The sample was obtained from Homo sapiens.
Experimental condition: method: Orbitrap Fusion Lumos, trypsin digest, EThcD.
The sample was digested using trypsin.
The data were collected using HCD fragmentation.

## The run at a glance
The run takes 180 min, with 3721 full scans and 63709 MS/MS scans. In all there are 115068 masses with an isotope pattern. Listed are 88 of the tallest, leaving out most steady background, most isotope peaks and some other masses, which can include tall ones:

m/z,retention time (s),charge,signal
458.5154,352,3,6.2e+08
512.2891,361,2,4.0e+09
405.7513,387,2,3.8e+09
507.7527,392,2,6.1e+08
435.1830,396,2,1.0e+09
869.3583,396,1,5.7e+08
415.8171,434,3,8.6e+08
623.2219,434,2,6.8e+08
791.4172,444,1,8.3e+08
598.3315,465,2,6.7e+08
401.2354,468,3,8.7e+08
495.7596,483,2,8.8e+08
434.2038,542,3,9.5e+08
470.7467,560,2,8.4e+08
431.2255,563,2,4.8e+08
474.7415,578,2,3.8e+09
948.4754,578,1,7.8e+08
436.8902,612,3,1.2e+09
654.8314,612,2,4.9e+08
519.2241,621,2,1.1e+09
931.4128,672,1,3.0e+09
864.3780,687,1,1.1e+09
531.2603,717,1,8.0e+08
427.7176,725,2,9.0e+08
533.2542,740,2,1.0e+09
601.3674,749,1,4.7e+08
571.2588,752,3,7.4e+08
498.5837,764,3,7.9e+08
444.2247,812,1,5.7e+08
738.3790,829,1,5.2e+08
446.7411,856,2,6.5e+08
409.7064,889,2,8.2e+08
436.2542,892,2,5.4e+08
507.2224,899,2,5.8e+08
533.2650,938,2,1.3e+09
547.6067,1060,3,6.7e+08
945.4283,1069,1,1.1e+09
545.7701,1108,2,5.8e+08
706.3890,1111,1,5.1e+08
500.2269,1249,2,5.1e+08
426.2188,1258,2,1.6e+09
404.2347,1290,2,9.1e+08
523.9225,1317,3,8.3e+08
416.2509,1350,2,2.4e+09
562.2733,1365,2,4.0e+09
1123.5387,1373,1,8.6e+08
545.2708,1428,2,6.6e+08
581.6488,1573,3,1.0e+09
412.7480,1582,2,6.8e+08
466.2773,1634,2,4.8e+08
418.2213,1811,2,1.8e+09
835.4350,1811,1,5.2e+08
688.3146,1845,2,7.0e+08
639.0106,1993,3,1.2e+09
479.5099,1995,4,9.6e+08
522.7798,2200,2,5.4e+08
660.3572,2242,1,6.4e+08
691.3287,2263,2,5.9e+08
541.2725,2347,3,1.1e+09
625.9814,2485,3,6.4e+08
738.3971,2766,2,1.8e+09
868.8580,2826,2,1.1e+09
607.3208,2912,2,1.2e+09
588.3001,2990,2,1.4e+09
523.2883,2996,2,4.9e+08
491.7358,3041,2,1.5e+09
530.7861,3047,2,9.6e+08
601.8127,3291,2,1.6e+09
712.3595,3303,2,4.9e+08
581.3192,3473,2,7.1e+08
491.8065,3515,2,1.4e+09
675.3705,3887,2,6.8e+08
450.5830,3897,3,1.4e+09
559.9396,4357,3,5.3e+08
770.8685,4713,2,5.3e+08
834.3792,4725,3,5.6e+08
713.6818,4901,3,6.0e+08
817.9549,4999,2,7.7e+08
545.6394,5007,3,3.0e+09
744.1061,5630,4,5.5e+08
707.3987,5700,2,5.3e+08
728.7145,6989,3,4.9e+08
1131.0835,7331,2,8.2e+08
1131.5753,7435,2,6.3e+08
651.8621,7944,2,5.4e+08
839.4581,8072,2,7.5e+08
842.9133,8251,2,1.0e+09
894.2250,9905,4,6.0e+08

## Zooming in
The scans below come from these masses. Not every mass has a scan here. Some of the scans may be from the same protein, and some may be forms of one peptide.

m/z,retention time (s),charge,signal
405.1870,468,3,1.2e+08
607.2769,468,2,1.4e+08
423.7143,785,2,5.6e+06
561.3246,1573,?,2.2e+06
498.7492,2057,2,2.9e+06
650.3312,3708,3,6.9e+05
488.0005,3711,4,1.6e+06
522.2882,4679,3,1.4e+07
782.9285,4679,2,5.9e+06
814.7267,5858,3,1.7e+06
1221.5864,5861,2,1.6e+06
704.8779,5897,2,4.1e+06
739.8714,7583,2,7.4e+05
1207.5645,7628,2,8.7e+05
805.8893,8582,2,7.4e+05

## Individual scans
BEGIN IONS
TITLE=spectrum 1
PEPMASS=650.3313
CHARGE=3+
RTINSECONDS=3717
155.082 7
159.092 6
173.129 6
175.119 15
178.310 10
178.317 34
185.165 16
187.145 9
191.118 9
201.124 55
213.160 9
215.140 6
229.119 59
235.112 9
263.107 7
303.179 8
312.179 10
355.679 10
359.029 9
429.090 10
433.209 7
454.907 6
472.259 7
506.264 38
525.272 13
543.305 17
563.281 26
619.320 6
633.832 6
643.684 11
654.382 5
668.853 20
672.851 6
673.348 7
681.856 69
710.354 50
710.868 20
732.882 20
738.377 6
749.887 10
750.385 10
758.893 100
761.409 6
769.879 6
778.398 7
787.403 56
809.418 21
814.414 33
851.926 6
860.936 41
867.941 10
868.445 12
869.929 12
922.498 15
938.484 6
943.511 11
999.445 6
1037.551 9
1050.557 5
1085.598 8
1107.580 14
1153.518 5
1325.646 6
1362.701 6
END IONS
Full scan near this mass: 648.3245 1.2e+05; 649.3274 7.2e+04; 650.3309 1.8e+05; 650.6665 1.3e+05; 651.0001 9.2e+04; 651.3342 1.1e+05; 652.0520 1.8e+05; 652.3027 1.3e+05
Best match: VEFGPGPGTGQLVFGGHHR, confident
Interpreted peaks: 155.082: internal-GP, 175.119: y1, 185.165: internal-LV-CO, 201.124: a2, 213.160: internal-LV, 229.119: b2, 312.179: y2, 355.679: y6++, 433.209: b4, 506.264: y4, 525.272: y16+++, 563.281: y5, 672.851: y13-H2O++, 673.348: y13-NH3++, 681.856: y13++, 710.354: y6, 749.887: y15-H2O++, 750.385: y15-NH3++, 758.893: y15++, 778.398: y16-H2O++, 787.403: y16++, 809.418: y7, 851.926: y17-H2O++, 860.936: y17++, 922.498: y8, 1050.557: y9, 1107.580: y10, 1362.701: y13

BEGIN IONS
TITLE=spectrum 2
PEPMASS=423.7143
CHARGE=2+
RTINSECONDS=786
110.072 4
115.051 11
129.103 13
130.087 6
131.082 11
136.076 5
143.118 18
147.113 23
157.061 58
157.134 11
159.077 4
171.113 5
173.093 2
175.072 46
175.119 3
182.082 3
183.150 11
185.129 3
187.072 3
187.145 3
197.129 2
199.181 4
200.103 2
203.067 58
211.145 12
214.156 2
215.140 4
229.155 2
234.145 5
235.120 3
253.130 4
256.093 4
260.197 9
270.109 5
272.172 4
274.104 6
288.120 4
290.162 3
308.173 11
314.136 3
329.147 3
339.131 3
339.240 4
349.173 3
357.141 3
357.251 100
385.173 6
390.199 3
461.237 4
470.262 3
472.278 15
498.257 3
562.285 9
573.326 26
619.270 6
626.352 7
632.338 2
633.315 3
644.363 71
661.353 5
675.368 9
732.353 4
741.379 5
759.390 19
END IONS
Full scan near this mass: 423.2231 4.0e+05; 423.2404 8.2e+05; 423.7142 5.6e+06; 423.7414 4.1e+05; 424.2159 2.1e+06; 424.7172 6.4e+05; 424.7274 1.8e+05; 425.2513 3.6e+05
Best match: EGSTVPEK, possible
Interpreted peaks: 129.103: y1-H2O, 130.087: y1-NH3, 147.113: y1, 159.077: a2, 187.072: b2, 256.093: b3-H2O, 274.104: b3, 357.141: b4-H2O, 472.278: y4, 573.326: y5

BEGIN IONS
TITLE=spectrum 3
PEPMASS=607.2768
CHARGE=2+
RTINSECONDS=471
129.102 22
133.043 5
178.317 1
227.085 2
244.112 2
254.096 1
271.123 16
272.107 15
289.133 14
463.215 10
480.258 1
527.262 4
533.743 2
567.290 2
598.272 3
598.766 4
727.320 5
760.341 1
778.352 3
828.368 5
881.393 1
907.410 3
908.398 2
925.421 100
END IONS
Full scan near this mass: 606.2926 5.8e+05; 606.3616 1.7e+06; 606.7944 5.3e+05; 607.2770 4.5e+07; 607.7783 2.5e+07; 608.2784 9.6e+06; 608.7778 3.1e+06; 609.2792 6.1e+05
Best match: C[Carbamidomethyl]KEC[Carbamidomethyl]DKAFR, probable
Interpreted peaks: 133.043: a1, 271.123: b2-H2O, 272.107: b2-NH3, 289.133: b2, 463.215: y7++, 527.262: y8++, 598.272: precursor-H2O++, 598.766: precursor-NH3++, 778.352: y6-H2O, 907.410: y7-H2O, 908.398: y7-NH3, 925.421: y7

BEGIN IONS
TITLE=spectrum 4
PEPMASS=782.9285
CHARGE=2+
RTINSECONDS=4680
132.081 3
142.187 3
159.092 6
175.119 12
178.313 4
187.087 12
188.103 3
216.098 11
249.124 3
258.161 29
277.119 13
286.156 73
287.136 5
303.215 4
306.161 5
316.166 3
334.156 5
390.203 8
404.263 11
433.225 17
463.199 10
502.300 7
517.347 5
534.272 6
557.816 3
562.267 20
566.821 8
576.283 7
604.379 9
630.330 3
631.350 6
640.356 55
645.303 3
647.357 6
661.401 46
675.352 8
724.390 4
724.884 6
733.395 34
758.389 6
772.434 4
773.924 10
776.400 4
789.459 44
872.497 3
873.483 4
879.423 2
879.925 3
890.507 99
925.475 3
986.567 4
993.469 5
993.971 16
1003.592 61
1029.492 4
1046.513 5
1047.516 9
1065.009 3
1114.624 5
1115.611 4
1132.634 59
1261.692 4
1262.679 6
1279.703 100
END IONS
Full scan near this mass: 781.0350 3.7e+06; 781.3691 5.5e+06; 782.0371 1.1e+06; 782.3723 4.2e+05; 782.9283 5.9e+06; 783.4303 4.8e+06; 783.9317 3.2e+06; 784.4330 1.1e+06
Best match: VWFELTQGSITKR, confident
Interpreted peaks: 159.092: imm. W, 175.119: y1, 249.124: internal-FE-CO, 258.161: a2, 277.119: internal-FE, 286.156: b2, 287.136: internal-TQG, 303.215: y2, 306.161: internal-WF-CO, 334.156: internal-WF, 390.203: internal-FEL, 404.263: y3, 433.225: b3, 463.199: internal-WFE, 502.300: y9++, 517.347: y4, 534.272: a4, 557.816: y10-H2O++, 562.267: b4, 566.821: y10++, 576.283: internal-WFEL, 604.379: y5, 631.350: y11-H2O++, 640.356: y11++, 647.357: a5, 661.401: y6, 675.352: b5, 724.390: y12-H2O++, 724.884: y12-NH3++, 733.395: y12++, 758.389: b6-H2O, 772.434: y7-NH3, 773.924: precursor-H2O++, 776.400: b6, 789.459: y7, 872.497: y8-H2O, 873.483: y8-NH3, 890.507: y8, 986.567: y9-NH3, 1003.592: y9, 1114.624: y10-H2O, 1115.611: y10-NH3, 1132.634: y10, 1261.692: y11-H2O, 1262.679: y11-NH3, 1279.703: y11

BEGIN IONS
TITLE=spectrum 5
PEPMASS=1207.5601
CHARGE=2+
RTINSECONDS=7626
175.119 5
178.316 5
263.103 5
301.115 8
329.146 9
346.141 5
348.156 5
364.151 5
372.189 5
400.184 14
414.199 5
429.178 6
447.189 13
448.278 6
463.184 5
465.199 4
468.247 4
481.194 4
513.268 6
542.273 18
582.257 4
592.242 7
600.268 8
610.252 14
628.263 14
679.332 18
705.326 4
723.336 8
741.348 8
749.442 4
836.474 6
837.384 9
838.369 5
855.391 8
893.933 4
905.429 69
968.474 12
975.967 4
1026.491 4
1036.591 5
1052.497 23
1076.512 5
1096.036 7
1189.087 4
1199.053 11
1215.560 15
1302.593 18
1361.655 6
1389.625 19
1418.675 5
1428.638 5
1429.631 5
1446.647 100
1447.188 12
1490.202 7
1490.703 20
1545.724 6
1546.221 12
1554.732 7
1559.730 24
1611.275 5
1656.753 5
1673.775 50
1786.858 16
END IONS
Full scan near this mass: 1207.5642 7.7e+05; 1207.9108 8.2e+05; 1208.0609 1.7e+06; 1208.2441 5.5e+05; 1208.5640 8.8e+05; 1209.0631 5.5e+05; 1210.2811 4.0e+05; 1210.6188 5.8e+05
Best match: FN[Deamidated]TTYINIGSSYFPEHGYFR, confident
Interpreted peaks: 175.119: y1, 263.103: b2, 346.141: b3-H2O, 364.151: b3, 372.189: internal-NIGS, 447.189: b4-H2O, 465.199: b4, 481.194: internal-N[Deamidated]TTY, 542.273: y4, 600.268: a5, 610.252: b5-H2O, 628.263: b5, 679.332: y5, 723.336: b6-H2O, 741.348: b6, 837.384: y14++, 838.369: b7-NH3, 855.391: b7, 893.933: y15++, 905.429: y7, 968.474: b8, 1052.497: y8, 1076.512: y18++, 1199.053: precursor-NH3++, 1215.560: y9, 1302.593: y10, 1389.625: y11, 1428.638: y12-H2O, 1429.631: y12-NH3, 1446.647: y12, 1559.730: y13, 1656.753: y14-NH3, 1673.775: y14, 1786.858: y15

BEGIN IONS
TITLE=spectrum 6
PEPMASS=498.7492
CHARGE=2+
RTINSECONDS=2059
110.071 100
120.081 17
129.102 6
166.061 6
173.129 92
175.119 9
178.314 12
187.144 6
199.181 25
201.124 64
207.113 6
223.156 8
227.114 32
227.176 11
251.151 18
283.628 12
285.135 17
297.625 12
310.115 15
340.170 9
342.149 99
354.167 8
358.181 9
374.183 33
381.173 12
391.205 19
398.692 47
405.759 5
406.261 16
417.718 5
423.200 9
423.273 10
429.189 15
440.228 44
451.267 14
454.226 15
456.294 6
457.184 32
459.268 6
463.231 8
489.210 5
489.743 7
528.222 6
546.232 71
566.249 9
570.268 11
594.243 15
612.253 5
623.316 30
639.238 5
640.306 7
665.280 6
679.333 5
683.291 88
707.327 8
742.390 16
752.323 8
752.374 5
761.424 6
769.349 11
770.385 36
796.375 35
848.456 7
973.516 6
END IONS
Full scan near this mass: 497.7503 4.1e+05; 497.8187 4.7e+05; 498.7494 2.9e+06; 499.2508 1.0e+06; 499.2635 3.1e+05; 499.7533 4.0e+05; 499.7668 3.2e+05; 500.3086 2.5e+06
Best match: SLLHGDFHA, confident
Interpreted peaks: 110.071: imm. H, 120.081: imm. F, 173.129: a2, 199.181: internal-LL-CO, 201.124: b2, 223.156: internal-LH-CO, 227.114: y2, 227.176: internal-LL, 251.151: internal-LH, 285.135: internal-FH, 310.115: internal-HGD, 342.149: y6++, 374.183: y3, 398.692: y7++, 423.200: internal-LHGD, 423.273: a4, 451.267: b4, 454.226: b8++, 457.184: internal-HGDF, 489.210: y4, 489.743: precursor-H2O++, 528.222: y5-H2O, 546.232: y5, 623.316: b6, 665.280: y6-H2O, 683.291: y6, 742.390: a7, 752.374: b7-H2O, 770.385: b7, 796.375: y7

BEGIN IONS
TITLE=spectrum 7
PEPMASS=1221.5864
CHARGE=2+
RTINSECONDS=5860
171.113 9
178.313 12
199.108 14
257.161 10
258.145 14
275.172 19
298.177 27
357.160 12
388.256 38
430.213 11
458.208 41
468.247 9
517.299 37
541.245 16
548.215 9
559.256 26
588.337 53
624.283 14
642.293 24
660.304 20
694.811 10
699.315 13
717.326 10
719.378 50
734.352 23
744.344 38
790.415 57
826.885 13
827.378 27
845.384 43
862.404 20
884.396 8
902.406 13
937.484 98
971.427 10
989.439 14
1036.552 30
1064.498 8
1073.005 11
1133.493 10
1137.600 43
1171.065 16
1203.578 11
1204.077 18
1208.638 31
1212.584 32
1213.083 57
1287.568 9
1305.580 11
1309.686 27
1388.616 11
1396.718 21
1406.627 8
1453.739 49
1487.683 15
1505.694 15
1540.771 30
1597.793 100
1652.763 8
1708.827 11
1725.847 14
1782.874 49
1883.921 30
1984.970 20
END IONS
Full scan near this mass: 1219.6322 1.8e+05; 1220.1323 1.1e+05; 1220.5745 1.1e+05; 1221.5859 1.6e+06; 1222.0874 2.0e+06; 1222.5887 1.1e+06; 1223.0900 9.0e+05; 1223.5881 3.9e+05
Best match: TPVC[Carbamidomethyl]TTGQGSGSTATVFAMAELQK, confident
Interpreted peaks: 171.113: a2, 199.108: b2, 257.161: y2-H2O, 258.145: y2-NH3, 275.172: y2, 298.177: b3, 357.160: internal-PVC[Carbamidomethyl], 388.256: y3, 430.213: a4, 458.208: b4, 517.299: y4, 541.245: b5-H2O, 559.256: b5, 588.337: y5, 642.293: b6-H2O, 660.304: b6, 699.315: b7-H2O, 717.326: b7, 719.378: y6, 790.415: y7, 827.378: b8-H2O, 845.384: b8, 884.396: b9-H2O, 902.406: b9, 937.484: y8, 971.427: b10-H2O, 989.439: b10, 1036.552: y9, 1064.498: y21-NH3++, 1073.005: y21++, 1133.493: b12, 1137.600: y10, 1171.065: y23++, 1208.638: y11, 1212.584: precursor-H2O++, 1213.083: precursor-NH3++, 1287.568: b14-H2O, 1305.580: b14, 1309.686: y12, 1388.616: b15-H2O, 1396.718: y13, 1406.627: b15, 1453.739: y14, 1487.683: b16-H2O, 1505.694: b16, 1540.771: y15, 1597.793: y16, 1652.763: b17, 1708.827: y17-NH3, 1725.847: y17, 1782.874: y18, 1883.921: y19, 1984.970: y20

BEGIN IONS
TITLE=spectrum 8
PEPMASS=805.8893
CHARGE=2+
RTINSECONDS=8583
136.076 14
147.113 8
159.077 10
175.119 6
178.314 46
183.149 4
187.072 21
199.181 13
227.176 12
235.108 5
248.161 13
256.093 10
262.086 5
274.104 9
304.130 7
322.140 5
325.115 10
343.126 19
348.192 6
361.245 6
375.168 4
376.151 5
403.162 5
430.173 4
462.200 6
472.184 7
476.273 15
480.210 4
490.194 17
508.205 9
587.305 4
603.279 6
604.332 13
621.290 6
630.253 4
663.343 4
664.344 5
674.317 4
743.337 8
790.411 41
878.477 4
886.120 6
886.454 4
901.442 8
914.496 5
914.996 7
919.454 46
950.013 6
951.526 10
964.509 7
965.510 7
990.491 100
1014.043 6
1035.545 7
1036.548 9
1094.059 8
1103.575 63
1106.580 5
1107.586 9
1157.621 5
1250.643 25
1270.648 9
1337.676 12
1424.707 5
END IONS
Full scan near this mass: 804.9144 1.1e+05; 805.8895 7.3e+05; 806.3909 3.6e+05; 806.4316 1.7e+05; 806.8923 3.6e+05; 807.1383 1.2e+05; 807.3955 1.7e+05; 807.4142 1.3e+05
Best match: DASSFLAEWQN[Deamidated]ITK, confident
Interpreted peaks: 147.113: y1, 159.077: a2, 187.072: b2, 235.108: internal-SF, 248.161: y2, 256.093: b3-H2O, 274.104: b3, 304.130: internal-SSF-H2O, 322.140: internal-SSF, 343.126: b4-H2O, 348.192: internal-SFL, 361.245: y3, 430.173: internal-WQN[Deamidated], 476.273: y4, 480.210: a5, 490.194: b5-H2O, 508.205: b5, 587.305: y5-NH3, 603.279: b6-H2O, 604.332: y5, 621.290: b6, 674.317: b7-H2O, 790.411: y6, 901.442: y7-H2O, 919.454: y7, 990.491: y8, 1103.575: y9, 1250.643: y10, 1337.676: y11, 1424.707: y12

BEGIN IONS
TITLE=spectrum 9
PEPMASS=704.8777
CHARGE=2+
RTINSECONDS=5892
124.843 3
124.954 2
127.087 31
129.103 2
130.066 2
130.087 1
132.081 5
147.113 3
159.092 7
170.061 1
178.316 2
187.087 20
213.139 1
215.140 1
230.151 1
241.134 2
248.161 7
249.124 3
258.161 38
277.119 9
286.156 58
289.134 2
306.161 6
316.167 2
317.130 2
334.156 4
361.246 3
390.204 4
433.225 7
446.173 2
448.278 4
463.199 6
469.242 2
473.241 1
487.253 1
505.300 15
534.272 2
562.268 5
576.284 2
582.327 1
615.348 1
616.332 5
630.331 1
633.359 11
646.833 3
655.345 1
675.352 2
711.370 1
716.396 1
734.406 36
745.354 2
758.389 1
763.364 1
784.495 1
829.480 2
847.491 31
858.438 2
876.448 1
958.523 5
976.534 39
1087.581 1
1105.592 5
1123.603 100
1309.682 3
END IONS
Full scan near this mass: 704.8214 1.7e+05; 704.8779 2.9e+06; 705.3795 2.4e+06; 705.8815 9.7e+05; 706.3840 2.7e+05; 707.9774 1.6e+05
Compared with scan 4, the neutral mass is about 156.10 Da lighter. Shared peaks include scan 4's b2, b3, b4 and b5. Shifted by that mass: scan 4's y2 to 147.113 (y1 here), y3 to 248.161 (y2 here), y4 to 361.246 (y3 here), y5 to 448.278 (y4 here), y6 to 505.300 (y5 here).
Best match: VWFELTQGSITK, confident
Interpreted peaks: 129.103: y1-H2O, 130.087: y1-NH3, 147.113: y1, 159.092: imm. W, 215.140: internal-LT, 230.151: y2-H2O, 248.161: y2, 249.124: internal-FE-CO, 258.161: a2, 277.119: internal-FE, 286.156: b2, 306.161: internal-WF-CO, 334.156: internal-WF, 361.246: y3, 390.204: internal-FEL, 433.225: b3, 448.278: y4, 463.199: internal-WFE, 505.300: y5, 534.272: a4, 562.268: b4, 576.284: internal-WFEL, 615.348: y6-H2O, 616.332: y6-NH3, 633.359: y6, 646.833: y11-NH3++, 655.345: y11++, 675.352: b5, 716.396: y7-H2O, 734.406: y7, 758.389: b6-H2O, 829.480: y8-H2O, 847.491: y8, 958.523: y9-H2O, 976.534: y9, 1105.592: y10-H2O, 1123.603: y10, 1309.682: y11

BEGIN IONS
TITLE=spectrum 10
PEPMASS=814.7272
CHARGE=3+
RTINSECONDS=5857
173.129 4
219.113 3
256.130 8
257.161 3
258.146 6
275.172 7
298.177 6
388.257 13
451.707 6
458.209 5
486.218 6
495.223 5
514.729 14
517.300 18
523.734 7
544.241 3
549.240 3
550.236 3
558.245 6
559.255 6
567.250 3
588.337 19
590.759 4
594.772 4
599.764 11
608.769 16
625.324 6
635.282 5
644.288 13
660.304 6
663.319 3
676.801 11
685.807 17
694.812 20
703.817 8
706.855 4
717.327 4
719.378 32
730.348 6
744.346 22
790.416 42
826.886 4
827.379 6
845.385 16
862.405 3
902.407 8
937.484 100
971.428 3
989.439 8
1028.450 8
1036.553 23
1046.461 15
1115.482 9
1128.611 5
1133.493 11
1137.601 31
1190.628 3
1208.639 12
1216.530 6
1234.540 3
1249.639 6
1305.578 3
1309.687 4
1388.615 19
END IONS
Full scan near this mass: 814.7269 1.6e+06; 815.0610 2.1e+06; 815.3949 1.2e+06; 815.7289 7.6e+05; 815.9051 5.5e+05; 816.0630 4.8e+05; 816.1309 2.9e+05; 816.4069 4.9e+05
The same neutral mass as scan 7, at another charge and at about the same time. Recurring here: that scan's y5, y6, y7, y8, y9, y10, y11 and y12.
Best match: TPVC[Carbamidomethyl]TTGQGSGSTATVFAMAELQK, likely; PTVC[Carbamidomethyl]TTGQGSGSTATVFAMAELQK, unlikely
These differ by one swap of neighbours.
Interpreted peaks, taking the likeliest candidate: 219.113: internal-FA, 257.161: y2-H2O, 258.146: y2-NH3, 275.172: y2, 298.177: b3, 388.257: y3, 458.209: b4, 517.300: y4, 559.255: b5, 588.337: y5, 660.304: b6, 717.327: b7, 719.378: y6, 790.416: y7, 827.379: b8-H2O, 845.385: b8, 902.407: b9, 937.484: y8, 971.428: b10-H2O, 989.439: b10, 1028.450: b11-H2O, 1036.553: y9, 1046.461: b11, 1115.482: b12-H2O, 1133.493: b12, 1137.601: y10, 1190.628: y11-H2O, 1208.639: y11, 1216.530: b13-H2O, 1234.540: b13, 1305.578: b14, 1309.687: y12, 1388.615: b15-H2O

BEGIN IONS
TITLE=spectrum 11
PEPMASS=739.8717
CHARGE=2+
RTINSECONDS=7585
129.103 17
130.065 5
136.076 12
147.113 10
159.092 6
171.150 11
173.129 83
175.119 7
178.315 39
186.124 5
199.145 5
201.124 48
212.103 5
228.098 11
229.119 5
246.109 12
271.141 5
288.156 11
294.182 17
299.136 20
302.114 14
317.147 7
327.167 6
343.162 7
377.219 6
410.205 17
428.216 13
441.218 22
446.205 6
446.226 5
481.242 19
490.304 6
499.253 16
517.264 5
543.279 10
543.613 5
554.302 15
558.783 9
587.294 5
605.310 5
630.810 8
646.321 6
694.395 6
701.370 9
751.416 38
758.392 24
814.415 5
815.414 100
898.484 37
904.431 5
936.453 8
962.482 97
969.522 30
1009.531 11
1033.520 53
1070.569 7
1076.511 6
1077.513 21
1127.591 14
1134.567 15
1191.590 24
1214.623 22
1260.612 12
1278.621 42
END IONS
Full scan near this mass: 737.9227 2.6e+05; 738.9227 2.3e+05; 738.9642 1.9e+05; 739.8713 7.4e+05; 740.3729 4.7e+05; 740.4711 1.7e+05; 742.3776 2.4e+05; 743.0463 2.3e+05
Best match: SLSGTAFGGFLM[Oxidation]FK, confident
Interpreted peaks: 129.103: y1-H2O, 147.113: y1, 173.129: a2, 201.124: b2, 228.098: internal-SGT-H2O, 246.109: internal-SGT, 288.156: b3, 294.182: y2, 317.147: internal-SGTA, 327.167: b4-H2O, 377.219: y3-CH4SO, 428.216: b5-H2O, 441.218: y3, 446.226: b5, 490.304: y4-CH4SO, 499.253: b6-H2O, 517.264: b6, 554.302: y4, 558.783: y10-H2O++, 587.294: y11-H2O++, 630.810: y12-H2O++, 646.321: b7-H2O, 694.395: y6-CH4SO, 701.370: y5, 751.416: y7-CH4SO, 758.392: y6, 815.414: y7, 898.484: y8-CH4SO, 962.482: y8, 969.522: y9-CH4SO, 1033.520: y9, 1070.569: y10-CH4SO, 1127.591: y11-CH4SO, 1134.567: y10, 1191.590: y11, 1214.623: y12-CH4SO, 1260.612: y12-H2O, 1278.621: y12

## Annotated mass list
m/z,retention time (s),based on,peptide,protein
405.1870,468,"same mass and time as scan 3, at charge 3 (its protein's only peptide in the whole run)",C[Carbamidomethyl]KEC[Carbamidomethyl]DKAFR,ZNF766 (rests on one peptide)
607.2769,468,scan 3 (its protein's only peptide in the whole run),C[Carbamidomethyl]KEC[Carbamidomethyl]DKAFR,ZNF766 (rests on one peptide)
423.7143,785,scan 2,EGSTVPEK (only a guess),"HP, if the peptide is right"
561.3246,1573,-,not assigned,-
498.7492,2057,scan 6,SLLHGDFHA,SLC3A2
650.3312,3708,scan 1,VEFGPGPGTGQLVFGGHHR,MMRN2
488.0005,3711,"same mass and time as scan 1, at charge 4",VEFGPGPGTGQLVFGGHHR,MMRN2
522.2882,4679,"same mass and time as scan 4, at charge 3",VWFELTQGSITKR,MMRN2
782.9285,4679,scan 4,VWFELTQGSITKR,MMRN2
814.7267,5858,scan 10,TPVC[Carbamidomethyl]TTGQGSGSTATVFAMAELQK (uncertain),"MMRN2, if the peptide is right"
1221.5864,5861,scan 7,TPVC[Carbamidomethyl]TTGQGSGSTATVFAMAELQK,MMRN2
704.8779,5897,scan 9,VWFELTQGSITK,MMRN2
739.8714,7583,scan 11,SLSGTAFGGFLM[Oxidation]FK,MMRN2
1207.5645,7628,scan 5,FN[Deamidated]TTYINIGSSYFPEHGYFR,MMRN2
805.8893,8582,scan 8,DASSFLAEWQN[Deamidated]ITK,SLC3A2

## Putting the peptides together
- Scans 1, 4, 5, 7, 9 and 11: 6 peptides of Multimerin-2 (MMRN2, Q9H8L6). These scans cover residues 844-863, 876-918 and 922-948 of its 949 residues. Scan 10 may belong here too.
- Scans 6 and 8: 2 peptides of Amino acid transporter heavy chain SLC3A2 (SLC3A2, P08195). These scans cover residues 355-368 and 535-543 of its 630 residues.